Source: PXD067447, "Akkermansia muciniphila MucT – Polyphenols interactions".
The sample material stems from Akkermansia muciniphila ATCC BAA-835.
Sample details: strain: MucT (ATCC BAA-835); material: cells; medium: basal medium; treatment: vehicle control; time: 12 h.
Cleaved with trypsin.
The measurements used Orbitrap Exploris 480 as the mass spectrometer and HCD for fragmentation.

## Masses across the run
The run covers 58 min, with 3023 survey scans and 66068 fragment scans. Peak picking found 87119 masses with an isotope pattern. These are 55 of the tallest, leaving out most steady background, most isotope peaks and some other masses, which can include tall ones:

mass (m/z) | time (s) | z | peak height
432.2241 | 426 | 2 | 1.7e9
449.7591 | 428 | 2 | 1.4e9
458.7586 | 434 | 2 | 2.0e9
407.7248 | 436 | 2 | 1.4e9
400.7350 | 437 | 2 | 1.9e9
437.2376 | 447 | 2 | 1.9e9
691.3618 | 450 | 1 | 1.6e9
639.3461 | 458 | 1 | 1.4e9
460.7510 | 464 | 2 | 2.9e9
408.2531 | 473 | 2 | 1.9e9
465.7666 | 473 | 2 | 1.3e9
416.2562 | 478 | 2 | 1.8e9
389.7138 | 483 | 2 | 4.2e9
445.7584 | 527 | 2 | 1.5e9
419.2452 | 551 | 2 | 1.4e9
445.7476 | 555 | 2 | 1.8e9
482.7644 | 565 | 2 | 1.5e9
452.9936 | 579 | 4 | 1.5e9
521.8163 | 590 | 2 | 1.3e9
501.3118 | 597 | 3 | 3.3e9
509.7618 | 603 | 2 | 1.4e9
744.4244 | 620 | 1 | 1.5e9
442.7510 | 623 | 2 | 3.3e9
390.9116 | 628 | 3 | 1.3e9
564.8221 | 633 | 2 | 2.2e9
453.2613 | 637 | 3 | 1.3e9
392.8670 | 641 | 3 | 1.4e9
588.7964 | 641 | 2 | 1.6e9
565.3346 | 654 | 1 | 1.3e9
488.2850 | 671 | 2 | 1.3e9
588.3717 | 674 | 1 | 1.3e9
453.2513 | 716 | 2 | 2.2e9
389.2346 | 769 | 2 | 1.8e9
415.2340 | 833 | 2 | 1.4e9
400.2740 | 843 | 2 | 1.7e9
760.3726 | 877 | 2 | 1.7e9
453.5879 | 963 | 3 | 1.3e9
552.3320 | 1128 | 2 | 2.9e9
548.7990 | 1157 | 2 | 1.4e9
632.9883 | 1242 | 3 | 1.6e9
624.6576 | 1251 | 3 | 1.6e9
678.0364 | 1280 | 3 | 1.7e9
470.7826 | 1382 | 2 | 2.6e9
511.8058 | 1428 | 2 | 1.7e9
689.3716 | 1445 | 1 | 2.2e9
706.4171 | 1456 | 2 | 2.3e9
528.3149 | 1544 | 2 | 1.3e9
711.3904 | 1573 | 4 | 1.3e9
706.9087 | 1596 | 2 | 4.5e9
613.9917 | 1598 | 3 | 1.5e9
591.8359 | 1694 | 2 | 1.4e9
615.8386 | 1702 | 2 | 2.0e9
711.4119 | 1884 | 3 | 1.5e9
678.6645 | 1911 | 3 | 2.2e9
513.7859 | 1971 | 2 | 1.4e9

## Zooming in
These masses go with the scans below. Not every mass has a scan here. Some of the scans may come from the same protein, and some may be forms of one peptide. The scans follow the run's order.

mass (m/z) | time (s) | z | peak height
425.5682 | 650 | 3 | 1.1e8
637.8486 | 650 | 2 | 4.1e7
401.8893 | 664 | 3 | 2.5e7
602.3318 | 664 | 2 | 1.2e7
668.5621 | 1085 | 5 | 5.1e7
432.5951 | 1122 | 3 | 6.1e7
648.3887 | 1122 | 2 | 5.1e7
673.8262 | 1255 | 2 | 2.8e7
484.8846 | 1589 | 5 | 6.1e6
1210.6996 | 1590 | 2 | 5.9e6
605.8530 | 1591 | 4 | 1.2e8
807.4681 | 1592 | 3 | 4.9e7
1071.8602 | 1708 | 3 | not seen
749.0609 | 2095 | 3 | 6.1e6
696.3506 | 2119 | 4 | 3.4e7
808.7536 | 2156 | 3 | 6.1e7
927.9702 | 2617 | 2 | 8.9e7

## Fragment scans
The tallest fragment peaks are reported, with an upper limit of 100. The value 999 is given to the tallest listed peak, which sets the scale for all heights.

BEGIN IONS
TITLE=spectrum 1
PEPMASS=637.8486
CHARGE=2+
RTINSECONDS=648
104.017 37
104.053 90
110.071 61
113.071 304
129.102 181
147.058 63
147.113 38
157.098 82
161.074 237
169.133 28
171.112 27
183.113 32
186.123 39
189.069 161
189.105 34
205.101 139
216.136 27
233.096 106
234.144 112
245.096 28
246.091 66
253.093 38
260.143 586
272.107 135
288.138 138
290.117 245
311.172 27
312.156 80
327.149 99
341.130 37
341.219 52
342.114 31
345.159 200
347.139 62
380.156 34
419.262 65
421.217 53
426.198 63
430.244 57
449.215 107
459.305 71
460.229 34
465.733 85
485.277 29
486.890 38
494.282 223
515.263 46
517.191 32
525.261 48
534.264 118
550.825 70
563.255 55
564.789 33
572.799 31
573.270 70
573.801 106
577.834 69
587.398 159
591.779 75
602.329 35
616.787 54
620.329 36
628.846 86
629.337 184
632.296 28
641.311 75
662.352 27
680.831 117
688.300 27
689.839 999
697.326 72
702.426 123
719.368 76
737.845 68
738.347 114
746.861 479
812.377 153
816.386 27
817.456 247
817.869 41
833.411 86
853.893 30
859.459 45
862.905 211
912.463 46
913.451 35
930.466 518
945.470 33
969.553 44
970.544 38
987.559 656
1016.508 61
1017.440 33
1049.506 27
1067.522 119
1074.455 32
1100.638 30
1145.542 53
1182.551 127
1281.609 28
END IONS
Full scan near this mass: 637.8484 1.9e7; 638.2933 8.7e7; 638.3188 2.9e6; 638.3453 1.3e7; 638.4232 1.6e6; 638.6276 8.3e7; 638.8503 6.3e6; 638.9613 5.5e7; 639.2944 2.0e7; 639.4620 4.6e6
Fragment ions: 147.113 = y1 +K | 459.305 = y4 +GRV | 587.398 = y5 +K | 702.426 = y6 +D | 817.456 = y7 +D | 987.559 = y9 +GI | 494.282 = y9++ | 1100.638 = y10 +I | 550.825 = y10++ | 288.138 = b2 +C(+71.04)I | 345.159 = b3 +G | 573.270 = b5 +ID | 688.300 = b6 +D | 816.386 = b7 +K | 515.263 = b9++ +GR | 564.789 = b10++ +V | 129.102 = y1-H2O | 969.553 = y9-H2O | 485.277 = y9-H2O++ | 327.149 = b3-H2O | 147.058 = a1 | 260.143 = a2 | 628.846 = precursor-H2O++ | 629.337 = precursor-NH3++
Likeliest peptide: C(+71.04)IGIDDKGRVK (confidence 90%)

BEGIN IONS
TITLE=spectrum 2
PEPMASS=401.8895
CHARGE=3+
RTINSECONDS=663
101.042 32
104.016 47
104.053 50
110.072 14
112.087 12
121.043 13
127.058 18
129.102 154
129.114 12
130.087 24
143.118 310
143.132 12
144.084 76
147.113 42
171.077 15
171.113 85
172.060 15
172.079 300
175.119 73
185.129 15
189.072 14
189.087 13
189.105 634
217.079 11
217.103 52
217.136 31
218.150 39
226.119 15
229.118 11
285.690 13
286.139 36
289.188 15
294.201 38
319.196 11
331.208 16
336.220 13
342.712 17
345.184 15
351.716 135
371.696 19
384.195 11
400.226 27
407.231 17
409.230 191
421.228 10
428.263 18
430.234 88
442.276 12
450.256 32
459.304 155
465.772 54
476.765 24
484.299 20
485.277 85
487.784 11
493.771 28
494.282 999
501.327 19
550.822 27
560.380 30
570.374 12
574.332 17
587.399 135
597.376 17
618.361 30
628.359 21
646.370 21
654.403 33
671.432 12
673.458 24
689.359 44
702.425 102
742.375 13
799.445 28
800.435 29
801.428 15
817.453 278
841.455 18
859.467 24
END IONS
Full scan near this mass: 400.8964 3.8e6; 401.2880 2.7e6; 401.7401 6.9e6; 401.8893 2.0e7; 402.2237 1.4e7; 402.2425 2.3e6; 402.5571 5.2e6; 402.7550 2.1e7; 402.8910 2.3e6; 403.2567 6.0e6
Compared with scan 1, this peptide measures about 71.04 Da lighter. Recurring here: scan 1's y1, y4, y5, y6, y7, y9++ and y10++. Moved by the same mass: scan 1's b2 to 217.103.
Fragment ions: 147.113 = y1 +K | 459.304 = y4 +GRV | 587.399 = y5 +K | 294.201 = y5++ | 702.425 = y6 +D | 351.716 = y6++ | 817.453 = y7 +D | 409.230 = y7++ | 465.772 = y8++ +I | 494.282 = y9++ +G | 550.822 = y10++ +I | 217.103 = b2 +CI | 129.102 = y1-H2O | 130.087 = y1-NH3 | 442.276 = y4-NH3 | 570.374 = y5-NH3 | 285.690 = y5-NH3++ | 342.712 = y6-H2O++ | 799.445 = y7-H2O | 400.226 = y7-H2O++ | 485.277 = y9-H2O++ | 189.105 = a2 | 143.118 = int. IG-CO | 171.113 = int. IG | 229.118 = int. ID | 286.139 = int. GID | 112.087 = Imm-R-NH3 | 129.114 = Imm-R
Likeliest peptide: CIGIDDKGRVK (confidence 99%)

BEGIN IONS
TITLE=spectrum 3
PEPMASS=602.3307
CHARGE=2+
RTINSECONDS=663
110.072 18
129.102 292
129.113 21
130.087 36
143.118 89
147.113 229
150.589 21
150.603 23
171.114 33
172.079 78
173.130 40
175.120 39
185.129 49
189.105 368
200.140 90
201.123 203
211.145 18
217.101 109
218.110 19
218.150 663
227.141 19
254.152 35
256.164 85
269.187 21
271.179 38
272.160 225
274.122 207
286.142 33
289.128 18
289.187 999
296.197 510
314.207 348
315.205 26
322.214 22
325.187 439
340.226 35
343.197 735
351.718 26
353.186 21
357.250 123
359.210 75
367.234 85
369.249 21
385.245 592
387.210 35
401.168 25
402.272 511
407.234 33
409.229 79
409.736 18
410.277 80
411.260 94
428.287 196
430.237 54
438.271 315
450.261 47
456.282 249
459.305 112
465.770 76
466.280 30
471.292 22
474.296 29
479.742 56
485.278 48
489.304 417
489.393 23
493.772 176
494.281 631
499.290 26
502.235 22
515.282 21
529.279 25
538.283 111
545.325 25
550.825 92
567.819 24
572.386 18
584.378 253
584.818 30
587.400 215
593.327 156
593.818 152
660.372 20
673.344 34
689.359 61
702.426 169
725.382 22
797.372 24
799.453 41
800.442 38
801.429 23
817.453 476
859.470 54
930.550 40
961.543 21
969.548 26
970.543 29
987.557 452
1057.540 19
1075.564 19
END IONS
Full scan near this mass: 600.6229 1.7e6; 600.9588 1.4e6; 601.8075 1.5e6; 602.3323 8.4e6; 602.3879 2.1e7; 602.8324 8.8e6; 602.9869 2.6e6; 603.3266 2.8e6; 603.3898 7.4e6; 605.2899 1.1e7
Same neutral mass as scan 2, at another charge and at about the same time. Recurring here: that scan's y5, y6, y6++, y7, y7++, y8++, y9++ and y10++.
Fragment ions: 147.113 = y1 +K | 459.305 = y4 +GRV | 587.400 = y5 +K | 702.426 = y6 +D | 351.718 = y6++ | 817.453 = y7 +D | 409.229 = y7++ | 930.550 = y8 +I | 465.770 = y8++ | 987.557 = y9 +G | 494.281 = y9++ | 550.825 = y10++ +I | 217.101 = b2 +CI | 274.122 = b3 +G | 387.210 = b4 +I | 502.235 = b5 +D | 479.742 = b9++ | 1057.540 = b10 +V | 529.279 = b10++ | 129.102 = y1-H2O | 130.087 = y1-NH3 | 343.197 = y6-NH3++ | 799.453 = y7-H2O | 969.548 = y9-H2O | 970.543 = y9-NH3 | 485.278 = y9-H2O++ | 189.105 = a2 | 359.210 = a4 | 593.327 = precursor-H2O++ | 593.818 = precursor-NH3++ | 286.142 = int. GID | 401.168 = int. GIDD | 129.113 = Imm-R
Likeliest peptide: CIGIDDKGRVK (confidence 99%)

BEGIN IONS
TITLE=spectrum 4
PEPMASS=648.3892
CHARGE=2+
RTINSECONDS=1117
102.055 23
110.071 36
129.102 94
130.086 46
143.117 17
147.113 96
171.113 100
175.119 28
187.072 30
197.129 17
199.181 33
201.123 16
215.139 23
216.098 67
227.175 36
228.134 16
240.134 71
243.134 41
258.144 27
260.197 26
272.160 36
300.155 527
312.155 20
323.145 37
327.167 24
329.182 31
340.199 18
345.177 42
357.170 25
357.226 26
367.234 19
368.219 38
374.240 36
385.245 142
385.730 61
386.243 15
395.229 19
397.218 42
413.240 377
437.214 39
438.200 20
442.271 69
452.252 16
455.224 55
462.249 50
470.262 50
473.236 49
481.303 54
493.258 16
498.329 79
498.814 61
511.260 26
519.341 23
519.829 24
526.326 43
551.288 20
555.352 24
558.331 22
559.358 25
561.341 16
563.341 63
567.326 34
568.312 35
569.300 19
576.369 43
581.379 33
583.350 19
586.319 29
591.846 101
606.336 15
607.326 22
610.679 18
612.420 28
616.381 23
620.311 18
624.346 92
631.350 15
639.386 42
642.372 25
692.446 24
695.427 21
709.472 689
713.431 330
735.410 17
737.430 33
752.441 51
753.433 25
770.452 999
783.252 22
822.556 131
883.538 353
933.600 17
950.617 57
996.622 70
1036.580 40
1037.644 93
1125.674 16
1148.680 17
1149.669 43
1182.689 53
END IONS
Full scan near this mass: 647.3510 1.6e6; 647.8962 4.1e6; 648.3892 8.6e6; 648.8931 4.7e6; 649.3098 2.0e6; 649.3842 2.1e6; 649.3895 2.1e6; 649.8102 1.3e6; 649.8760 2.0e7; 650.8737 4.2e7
Fragment ions: 147.113 = y1 +K | 260.197 = y2 +I | 374.240 = y3 +N | 559.358 = y5 +GK | 616.381 = y6 +G | 713.431 = y7 +P | 770.452 = y8 +G | 385.730 = y8++ | 883.538 = y9 +I | 442.271 = y9++ | 996.622 = y10 +L | 498.814 = y10++ | 1125.674 = y11 +E | 563.341 = y11++ | 1182.689 = y12 +G | 591.846 = y12++ | 171.113 = b2 +IG | 300.155 = b3 +E | 413.240 = b4 +L | 526.326 = b5 +I | 583.350 = b6 +G | 1036.580 = b11 | 1149.669 = b12 +I | 129.102 = y1-H2O | 130.086 = y1-NH3 | 753.433 = y8-NH3 | 395.229 = b4-H2O | 143.117 = a2 | 272.160 = a3 | 385.245 = a4 | 498.329 = a5 | 555.352 = a6 | 639.386 = precursor-H2O++ | 187.072 = int. GE | 199.181 = int. LI-CO | 215.139 = int. EL-CO | 227.175 = int. LI | 228.134 = int. NI | 243.134 = int. EL | 340.199 = int. PGGK | 567.326 = int. PGGKNI | 102.055 = Imm-E
Likeliest peptide: IGELIGPGGKNIK (confidence 99%)

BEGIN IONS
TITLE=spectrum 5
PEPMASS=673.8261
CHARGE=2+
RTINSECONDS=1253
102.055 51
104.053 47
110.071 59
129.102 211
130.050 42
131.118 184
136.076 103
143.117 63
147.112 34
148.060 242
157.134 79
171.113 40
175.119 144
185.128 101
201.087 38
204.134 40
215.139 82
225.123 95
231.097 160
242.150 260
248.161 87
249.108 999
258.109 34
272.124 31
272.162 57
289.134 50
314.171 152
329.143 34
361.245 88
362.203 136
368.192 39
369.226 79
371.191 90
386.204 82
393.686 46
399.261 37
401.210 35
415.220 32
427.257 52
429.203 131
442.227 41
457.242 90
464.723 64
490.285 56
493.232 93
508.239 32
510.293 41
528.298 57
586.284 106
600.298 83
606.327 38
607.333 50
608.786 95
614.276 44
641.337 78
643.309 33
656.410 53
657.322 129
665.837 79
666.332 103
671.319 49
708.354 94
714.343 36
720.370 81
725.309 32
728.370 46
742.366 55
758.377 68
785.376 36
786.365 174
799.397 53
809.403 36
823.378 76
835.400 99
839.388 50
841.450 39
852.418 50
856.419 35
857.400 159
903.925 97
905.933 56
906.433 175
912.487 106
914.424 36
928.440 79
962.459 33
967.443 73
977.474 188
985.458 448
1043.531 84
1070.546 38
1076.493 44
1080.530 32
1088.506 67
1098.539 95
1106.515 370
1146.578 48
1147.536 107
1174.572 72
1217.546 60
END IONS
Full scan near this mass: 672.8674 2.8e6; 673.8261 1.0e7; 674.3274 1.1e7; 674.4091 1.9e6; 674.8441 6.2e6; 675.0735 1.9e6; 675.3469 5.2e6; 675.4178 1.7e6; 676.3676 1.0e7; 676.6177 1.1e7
Fragment ions: 148.060 = y1 +E | 249.108 = y2 +T | 386.204 = b4 | 457.242 = b5 +A | 586.284 = b6 +E | 657.322 = b7 +A | 786.365 = b8 +E | 393.686 = b8++ | 857.400 = b9 +A | 429.203 = b9++ | 928.440 = b10 +A | 464.723 = b10++ | 985.458 = b11 +G | 493.232 = b11++ | 1098.539 = b12 +I | 600.298 = b13++ +T | 130.050 = y1-H2O | 231.097 = y2-H2O | 368.192 = b4-H2O | 839.388 = b9-H2O | 967.443 = b11-H2O | 1080.530 = b12-H2O | 1070.546 = a12 | 272.124 = int. AAE | 272.162 = int. GIT | 329.143 = int. EAAG | 102.055 = Imm-E
Likeliest peptide: DAKAAEAEAAGITE (confidence 99%)
Further peaks fit a co-eluting peptide: LQEAADNLMSAGK, 2+, precursor 674.33. Ions: 147.112 = y1 | 204.134 = y2 | 242.150 = b2 | 362.203 = y4 | 371.191 = b3 | 442.227 = b4 | 606.327 = y6 | 720.370 = y7 | 835.400 = y8 | 906.433 = y9 | 977.474 = y10 | 1106.515 = y11

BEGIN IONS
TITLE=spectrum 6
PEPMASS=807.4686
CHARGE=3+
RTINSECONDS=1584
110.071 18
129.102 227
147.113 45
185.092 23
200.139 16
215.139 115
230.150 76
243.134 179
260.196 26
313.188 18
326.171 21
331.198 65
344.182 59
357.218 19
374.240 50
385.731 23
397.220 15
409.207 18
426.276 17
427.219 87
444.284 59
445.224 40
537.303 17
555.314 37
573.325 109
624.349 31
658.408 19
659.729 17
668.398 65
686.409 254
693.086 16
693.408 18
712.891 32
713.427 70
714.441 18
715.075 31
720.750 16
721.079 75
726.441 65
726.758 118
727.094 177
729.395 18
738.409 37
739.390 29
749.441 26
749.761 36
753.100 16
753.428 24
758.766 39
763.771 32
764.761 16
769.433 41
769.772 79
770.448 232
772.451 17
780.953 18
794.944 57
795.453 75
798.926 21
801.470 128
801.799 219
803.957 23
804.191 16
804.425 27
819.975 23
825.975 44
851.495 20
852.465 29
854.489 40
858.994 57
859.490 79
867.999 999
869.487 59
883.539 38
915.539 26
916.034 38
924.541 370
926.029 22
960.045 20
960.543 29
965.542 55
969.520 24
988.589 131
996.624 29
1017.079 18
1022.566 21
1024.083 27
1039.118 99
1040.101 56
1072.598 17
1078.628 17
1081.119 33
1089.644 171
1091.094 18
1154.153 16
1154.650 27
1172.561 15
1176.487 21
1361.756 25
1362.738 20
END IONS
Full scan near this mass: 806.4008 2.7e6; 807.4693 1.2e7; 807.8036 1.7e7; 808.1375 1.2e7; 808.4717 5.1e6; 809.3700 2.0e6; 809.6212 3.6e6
Relative to scan 4, this peptide measures about 1124.62 Da heavier. The peaks in common include scan 4's y1, y2, y3, y7, y8, y8++, y9 and y10. Shifted by that mass, divided by the ion's charge: scan 4's y12++ to 1154.153 (y22++ here).
Fragment ions: 147.113 = y1 +K | 260.196 = y2 +I | 374.240 = y3 +N | 713.427 = y7 | 357.218 = y7++ | 770.448 = y8 +G | 385.731 = y8++ | 883.539 = y9 +I | 996.624 = y10 +L | 726.441 = y14++ | 867.999 = y17++ +PAD | 924.541 = y18++ +I | 988.589 = y19++ +K | 1039.118 = y20++ +T | 1089.644 = y21++ +T | 726.758 = y21+++ | 1154.153 = y22++ +E | 769.772 = y22+++ | 243.134 = b2 +IE | 344.182 = b3 +T | 445.224 = b4 +T | 573.325 = b5 +K | 686.409 = b6 +I | 854.489 = b8 +PA | 969.520 = b9 +D | 712.891 = b13++ | 769.433 = b14++ +L | 825.975 = b15++ +I | 960.045 = b19++ | 1024.083 = b20++ +K | 129.102 = y1-H2O | 753.428 = y8-NH3 | 858.994 = y17-H2O++ | 859.490 = y17-NH3++ | 915.539 = y18-H2O++ | 916.034 = y18-NH3++ | 326.171 = b3-H2O | 427.219 = b4-H2O | 555.314 = b5-H2O | 668.398 = b6-H2O | 1072.598 = b21-NH3++ | 215.139 = a2 | 801.470 = precursor-H2O+++ | 801.799 = precursor-NH3+++ | 230.150 = int. TK | 313.188 = int. TTK-H2O | 331.198 = int. TTK | 444.284 = int. TTKI | 727.094 = y21+++ M+1 | 960.543 = b19++ M+1 | 1154.650 = y22++ M+1
Likeliest peptide: IETTKIPADRIGELIGPGGKNIK (confidence 99%)

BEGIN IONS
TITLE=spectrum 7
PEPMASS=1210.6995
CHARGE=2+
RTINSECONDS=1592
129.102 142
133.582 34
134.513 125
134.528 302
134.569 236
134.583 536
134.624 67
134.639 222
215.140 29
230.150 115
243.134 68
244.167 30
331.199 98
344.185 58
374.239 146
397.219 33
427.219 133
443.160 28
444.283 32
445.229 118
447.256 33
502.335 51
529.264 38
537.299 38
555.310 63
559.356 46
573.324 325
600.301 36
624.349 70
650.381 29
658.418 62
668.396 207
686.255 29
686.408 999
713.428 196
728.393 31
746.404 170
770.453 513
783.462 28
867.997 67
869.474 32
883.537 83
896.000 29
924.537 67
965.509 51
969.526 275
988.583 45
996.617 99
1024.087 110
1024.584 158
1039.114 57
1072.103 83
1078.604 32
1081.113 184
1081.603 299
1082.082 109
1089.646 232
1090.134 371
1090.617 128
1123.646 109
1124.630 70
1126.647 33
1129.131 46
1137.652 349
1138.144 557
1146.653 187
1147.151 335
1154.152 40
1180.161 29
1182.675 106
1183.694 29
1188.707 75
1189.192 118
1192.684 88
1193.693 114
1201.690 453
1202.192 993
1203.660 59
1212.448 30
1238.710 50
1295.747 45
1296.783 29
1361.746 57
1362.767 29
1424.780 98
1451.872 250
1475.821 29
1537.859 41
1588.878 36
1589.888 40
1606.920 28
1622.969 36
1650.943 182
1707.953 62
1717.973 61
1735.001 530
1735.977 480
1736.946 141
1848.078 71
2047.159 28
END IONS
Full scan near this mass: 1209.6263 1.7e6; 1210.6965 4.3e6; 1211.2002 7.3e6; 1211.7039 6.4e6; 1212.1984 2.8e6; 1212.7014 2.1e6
Same neutral mass as scan 6, at another charge and at about the same time. The peaks in common include that scan's y9, y10, y17++, y18++, y19++, y20++, y21++ and y22++.
Fragment ions: 374.239 = y3 +NIK | 502.335 = y4 +K | 559.356 = y5 +G | 713.428 = y7 +PG | 770.453 = y8 +G | 883.537 = y9 +I | 996.617 = y10 +L | 1182.675 = y12 +GE | 1451.872 = y14 +RI | 1735.001 = y17 +PAD | 867.997 = y17++ | 1848.078 = y18 +I | 924.537 = y18++ | 988.583 = y19++ +K | 1039.114 = y20++ +T | 1089.646 = y21++ +T | 1154.152 = y22++ +E | 243.134 = b2 +IE | 344.185 = b3 +T | 445.229 = b4 +T | 573.324 = b5 +K | 686.408 = b6 +I | 783.462 = b7 +P | 969.526 = b9 +AD | 1238.710 = b11 +RI | 1295.747 = b12 +G | 1424.780 = b13 +E | 1537.859 = b14 +L | 1650.943 = b15 +I | 1707.953 = b16 +G | 2047.159 = b20 | 1024.087 = b20++ | 1081.113 = b21++ +N | 1137.652 = b22++ +I | 129.102 = y1-H2O | 1717.973 = y17-NH3 | 427.219 = b4-H2O | 555.310 = b5-H2O | 668.396 = b6-H2O | 1072.103 = b21-H2O++ | 1129.131 = b22-NH3++ | 215.140 = a2 | 658.418 = a6 | 1201.690 = precursor-H2O++ | 1202.192 = precursor-NH3++ | 230.150 = int. TK | 331.199 = int. TTK | 444.283 = int. TTKI | 1024.584 = b20++ M+1 | 1138.144 = b22++ M+1
Likeliest peptide: IETTKIPADRIGELIGPGGKNIK (confidence 99%)

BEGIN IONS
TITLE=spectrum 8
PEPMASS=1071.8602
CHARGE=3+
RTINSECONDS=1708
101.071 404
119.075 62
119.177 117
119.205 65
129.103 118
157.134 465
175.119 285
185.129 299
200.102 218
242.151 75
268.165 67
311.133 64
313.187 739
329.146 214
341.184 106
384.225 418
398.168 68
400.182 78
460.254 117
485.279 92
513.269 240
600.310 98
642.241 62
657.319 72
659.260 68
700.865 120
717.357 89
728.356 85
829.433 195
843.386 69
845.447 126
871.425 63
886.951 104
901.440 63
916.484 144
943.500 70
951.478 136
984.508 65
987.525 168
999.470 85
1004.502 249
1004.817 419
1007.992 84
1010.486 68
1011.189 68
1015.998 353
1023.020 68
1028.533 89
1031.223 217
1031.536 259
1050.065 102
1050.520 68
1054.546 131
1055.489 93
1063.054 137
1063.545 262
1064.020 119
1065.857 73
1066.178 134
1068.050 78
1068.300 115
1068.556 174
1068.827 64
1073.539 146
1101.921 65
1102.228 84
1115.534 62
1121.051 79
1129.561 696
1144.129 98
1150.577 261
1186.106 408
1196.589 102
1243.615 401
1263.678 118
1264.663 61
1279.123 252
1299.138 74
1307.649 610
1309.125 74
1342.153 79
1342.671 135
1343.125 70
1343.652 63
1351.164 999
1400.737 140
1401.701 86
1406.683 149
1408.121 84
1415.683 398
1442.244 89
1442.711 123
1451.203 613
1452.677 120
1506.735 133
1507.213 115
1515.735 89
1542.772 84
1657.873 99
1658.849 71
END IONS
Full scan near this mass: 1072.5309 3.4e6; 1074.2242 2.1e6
Fragment ions: 175.119 = y1 +R | 460.254 = y4 +GLD | 717.357 = y6 +QE | 845.447 = y7 +K | 916.484 = y8 +A | 987.525 = y9 +A | 1150.577 = y10 +Y | 1263.678 = y11 +I | 1400.737 = y12 +H | 700.865 = y12++ | 1657.873 = y15 +GTV | 829.433 = y15++ | 886.951 = y16++ +D | 951.478 = y17++ +E | 1015.998 = y18++ +E | 1129.561 = y20++ +NI | 1186.106 = y21++ +I | 1243.615 = y22++ +D | 1279.123 = y23++ +A | 1307.649 = y24++ +G | 1351.164 = y25++ +S | 1415.683 = y26++ +E | 1451.203 = y27++ +A | 1010.486 = y28+++ +Q | 185.129 = b2 +AI | 313.187 = b3 +Q | 384.225 = b4 +A | 513.269 = b5 +E | 600.310 = b6 +S | 657.319 = b7 +G | 728.356 = b8 +A | 843.386 = b9 +D | 1063.545 = y19-H2O++ | 1064.020 = y19-NH3++ | 1121.051 = y20-NH3++ | 1299.138 = y24-NH3++ | 1342.153 = y25-H2O++ | 1406.683 = y26-H2O++ | 1506.735 = y28-NH3++ | 157.134 = a2 | 1065.857 = precursor-H2O+++ | 1066.178 = precursor-NH3+++ | 200.102 = int. QA | 242.151 = int. IQ | 329.146 = int. QAE | 101.071 = Imm-Q
Likeliest peptide: AIQAESGADINIEEDGTVHIYAAKQEGLDR (confidence 99%)

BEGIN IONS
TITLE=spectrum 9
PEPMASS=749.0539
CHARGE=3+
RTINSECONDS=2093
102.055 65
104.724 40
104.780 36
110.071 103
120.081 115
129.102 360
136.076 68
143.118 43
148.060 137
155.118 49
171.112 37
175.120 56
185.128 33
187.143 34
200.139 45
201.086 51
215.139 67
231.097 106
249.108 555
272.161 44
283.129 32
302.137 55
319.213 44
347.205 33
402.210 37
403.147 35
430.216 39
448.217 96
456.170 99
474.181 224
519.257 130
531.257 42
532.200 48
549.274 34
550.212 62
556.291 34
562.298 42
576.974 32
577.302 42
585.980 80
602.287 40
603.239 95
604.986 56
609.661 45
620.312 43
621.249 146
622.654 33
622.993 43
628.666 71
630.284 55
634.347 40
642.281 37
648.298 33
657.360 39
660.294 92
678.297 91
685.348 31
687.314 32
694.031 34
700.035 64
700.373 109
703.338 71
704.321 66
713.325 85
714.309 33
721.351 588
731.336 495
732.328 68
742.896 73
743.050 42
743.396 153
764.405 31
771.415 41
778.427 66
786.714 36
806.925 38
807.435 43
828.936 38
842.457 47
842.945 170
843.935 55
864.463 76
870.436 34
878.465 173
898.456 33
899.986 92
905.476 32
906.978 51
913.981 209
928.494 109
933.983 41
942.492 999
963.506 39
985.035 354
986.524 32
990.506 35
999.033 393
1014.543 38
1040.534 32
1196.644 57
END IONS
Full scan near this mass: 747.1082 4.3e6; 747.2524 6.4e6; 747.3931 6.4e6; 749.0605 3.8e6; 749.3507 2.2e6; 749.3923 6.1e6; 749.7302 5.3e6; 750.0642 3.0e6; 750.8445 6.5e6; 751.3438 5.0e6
Relative to scan 5, the neutral mass is about 898.50 Da heavier. Recurring here: that scan's y1 and y2. Shifted by that mass, divided by the ion's charge: scan 5's b8++ to 842.945 (b16++ here), b9++ to 878.465 (b17++ here), b10++ to 913.981 (b18++ here), b11++ to 942.492 (b19++ here).
Fragment ions: 148.060 = y1 +E | 249.108 = y2 +T | 843.935 = y17++ | 1014.543 = b9 | 742.896 = b14++ | 778.427 = b15++ +A | 842.945 = b16++ +E | 878.465 = b17++ +A | 913.981 = b18++ +A | 942.492 = b19++ +G | 999.033 = b20++ +I | 231.097 = y2-H2O | 1196.644 = b11-NH3 | 634.347 = b12-NH3++ | 905.476 = b18-NH3++ | 933.983 = b19-NH3++ | 743.050 = precursor-H2O+++ | 272.161 = int. GIT | 102.055 = Imm-E
Likeliest peptide: MSIRAALRDAKAAEAEAAGITE (confidence 90%)

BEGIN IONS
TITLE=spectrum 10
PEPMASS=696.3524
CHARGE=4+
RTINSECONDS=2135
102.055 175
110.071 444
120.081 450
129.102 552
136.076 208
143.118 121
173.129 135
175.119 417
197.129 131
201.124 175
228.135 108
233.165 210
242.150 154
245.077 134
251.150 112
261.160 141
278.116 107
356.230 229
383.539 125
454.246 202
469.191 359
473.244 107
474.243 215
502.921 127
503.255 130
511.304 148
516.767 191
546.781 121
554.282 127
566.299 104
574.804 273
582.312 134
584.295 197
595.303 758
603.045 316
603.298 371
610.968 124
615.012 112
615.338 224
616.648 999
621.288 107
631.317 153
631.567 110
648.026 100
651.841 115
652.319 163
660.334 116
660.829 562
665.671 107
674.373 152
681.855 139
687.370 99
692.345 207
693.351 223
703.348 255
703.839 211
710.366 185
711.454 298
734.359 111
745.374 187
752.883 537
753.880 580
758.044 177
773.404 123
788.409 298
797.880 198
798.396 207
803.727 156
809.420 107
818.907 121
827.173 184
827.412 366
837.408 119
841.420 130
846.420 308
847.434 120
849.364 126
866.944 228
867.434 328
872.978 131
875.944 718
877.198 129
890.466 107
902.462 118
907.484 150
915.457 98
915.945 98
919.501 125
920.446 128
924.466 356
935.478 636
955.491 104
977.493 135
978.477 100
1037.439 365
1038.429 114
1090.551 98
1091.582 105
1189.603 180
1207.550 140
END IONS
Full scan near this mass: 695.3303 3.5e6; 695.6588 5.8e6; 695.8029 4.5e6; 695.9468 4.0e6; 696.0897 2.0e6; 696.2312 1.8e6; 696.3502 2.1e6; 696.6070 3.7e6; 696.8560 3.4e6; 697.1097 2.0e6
Fragment ions: 175.119 = y1 +R | 687.370 = y6 | 574.804 = y10++ | 383.539 = y10+++ | 660.829 = y12++ +GD | 710.366 = y13++ +V | 753.880 = y14++ +S | 502.921 = y14+++ | 827.412 = y15++ +F | 875.944 = y16++ +P | 584.295 = y16+++ | 924.466 = y17++ +P | 616.648 = y17+++ | 665.671 = y18+++ +F | 758.044 = y20+++ +YN | 803.727 = y21+++ +H | 603.045 = y21++++ | 841.420 = y22+++ +L | 631.317 = y22++++ | 261.160 = b2 +FI | 511.304 = b4 +LH | 674.373 = b5 +Y | 788.409 = b6 +N | 935.478 = b7 +F | 516.767 = b8++ +P | 566.299 = y10-NH3++ | 652.319 = y12-NH3++ | 745.374 = y14-NH3++ | 818.907 = y15-NH3++ | 866.944 = y16-H2O++ | 867.434 = y16-NH3++ | 915.457 = y17-H2O++ | 915.945 = y17-NH3++ | 356.230 = b3-H2O | 233.165 = a2 | 907.484 = a7 | 251.150 = int. LH | 278.116 = int. YN | 110.071 = Imm-H | 120.081 = Imm-F | 136.076 = Imm-Y | 503.255 = y14+++ M+1 | 603.298 = y21++++ M+1 | 631.567 = y22++++ M+1
Likeliest peptide: FILHYNFPPFSVGDTGRFGGQNRR (confidence 99%)

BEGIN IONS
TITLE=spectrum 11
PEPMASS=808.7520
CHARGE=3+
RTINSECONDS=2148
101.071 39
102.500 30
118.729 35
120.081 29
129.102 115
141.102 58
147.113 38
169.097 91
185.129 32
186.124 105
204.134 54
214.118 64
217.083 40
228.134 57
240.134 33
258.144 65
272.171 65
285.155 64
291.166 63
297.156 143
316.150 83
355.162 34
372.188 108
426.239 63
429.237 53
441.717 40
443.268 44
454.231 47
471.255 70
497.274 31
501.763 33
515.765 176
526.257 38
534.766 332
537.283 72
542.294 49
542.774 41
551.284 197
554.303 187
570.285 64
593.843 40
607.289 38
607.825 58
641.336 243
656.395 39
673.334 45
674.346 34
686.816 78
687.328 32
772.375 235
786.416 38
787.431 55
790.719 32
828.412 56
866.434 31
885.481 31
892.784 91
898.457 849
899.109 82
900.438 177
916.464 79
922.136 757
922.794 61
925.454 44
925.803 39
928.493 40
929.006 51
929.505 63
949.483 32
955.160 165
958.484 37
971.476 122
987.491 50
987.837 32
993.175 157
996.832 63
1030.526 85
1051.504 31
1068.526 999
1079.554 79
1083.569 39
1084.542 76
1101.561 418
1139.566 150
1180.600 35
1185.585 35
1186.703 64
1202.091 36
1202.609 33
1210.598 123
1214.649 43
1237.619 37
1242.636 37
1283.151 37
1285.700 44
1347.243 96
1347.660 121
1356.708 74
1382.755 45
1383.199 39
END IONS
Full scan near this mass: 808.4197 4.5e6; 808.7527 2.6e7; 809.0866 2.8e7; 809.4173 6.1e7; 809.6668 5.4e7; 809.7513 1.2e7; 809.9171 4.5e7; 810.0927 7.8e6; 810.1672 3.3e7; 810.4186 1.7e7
Fragment ions: 272.171 = y2 +PR | 554.303 = y5 +PNA | 641.336 = y6 +S | 772.375 = y7 +M | 900.438 = y8 +Q | 971.476 = y9 +A | 1068.526 = y10 +P | 534.766 = y10++ | 1139.566 = y11 +A | 570.285 = y11++ | 1210.598 = y12 +A | 217.083 = b2 +TD | 316.150 = b3 +V | 429.237 = b4 +L | 656.395 = b6 +KV | 787.431 = b7 +M | 1030.526 = b9 +NE | 515.765 = b9++ | 1101.561 = b10 +A | 551.284 = b10++ | 1214.649 = b11 +I | 607.825 = b11++ | 1285.700 = b12 +A | 1356.708 = b13 +A | 537.283 = y5-NH3 | 441.717 = y8-H2O++ | 1051.504 = y10-NH3 | 526.257 = y10-NH3++ | 925.454 = y18-H2O++ | 1084.542 = b10-NH3 | 542.774 = b10-NH3++ | 141.102 = int. AP-CO | 169.097 = int. AP | 185.129 = int. AI | 240.134 = int. AAP | 297.156 = int. PAQ | 101.071 = Imm-Q
Likeliest peptide: TDVLKVMNEAIAAPAQMSPNAPR (confidence 99%)
Further peaks fit a co-eluting peptide: SGLNVAPIITHRLPYTEFREGFEAMNSGK, 4+, precursor 809.42. Ions: 147.113 = y1 | 204.134 = y2 | 258.144 = b3 | 291.166 = y3 | 372.188 = b4 | 471.255 = b5 | 542.294 = b6 | 607.289 = y6

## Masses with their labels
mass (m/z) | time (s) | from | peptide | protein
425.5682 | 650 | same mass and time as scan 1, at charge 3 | C(+71.04)IGIDDKGRVK | pnp
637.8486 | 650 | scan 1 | C(+71.04)IGIDDKGRVK | pnp
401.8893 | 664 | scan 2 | CIGIDDKGRVK | pnp
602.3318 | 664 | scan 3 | CIGIDDKGRVK | pnp
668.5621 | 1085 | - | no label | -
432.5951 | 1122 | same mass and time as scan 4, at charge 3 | IGELIGPGGKNIK | pnp
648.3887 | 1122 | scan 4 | IGELIGPGGKNIK | pnp
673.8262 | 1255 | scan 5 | DAKAAEAEAAGITE | pnp
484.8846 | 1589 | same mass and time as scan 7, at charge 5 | IETTKIPADRIGELIGPGGKNIK | pnp
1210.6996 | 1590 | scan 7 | IETTKIPADRIGELIGPGGKNIK | pnp
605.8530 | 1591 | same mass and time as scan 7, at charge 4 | IETTKIPADRIGELIGPGGKNIK | pnp
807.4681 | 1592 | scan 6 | IETTKIPADRIGELIGPGGKNIK | pnp
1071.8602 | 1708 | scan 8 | AIQAESGADINIEEDGTVHIYAAKQEGLDR | pnp
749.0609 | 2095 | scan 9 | MSIRAALRDAKAAEAEAAGITE | pnp
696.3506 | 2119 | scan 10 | FILHYNFPPFSVGDTGRFGGQNRR | pnp
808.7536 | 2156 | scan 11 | TDVLKVMNEAIAAPAQMSPNAPR | pnp
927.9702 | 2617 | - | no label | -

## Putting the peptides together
- Scans 1, 2, 3, 4, 5, 6, 7, 8, 9, 10 and 11: 8 peptides of Polyribonucleotide nucleotidyltransferase (pnp, B2UNA9). These scans cover residues 377-400, 538-613 and 682-714 of its 714 residues.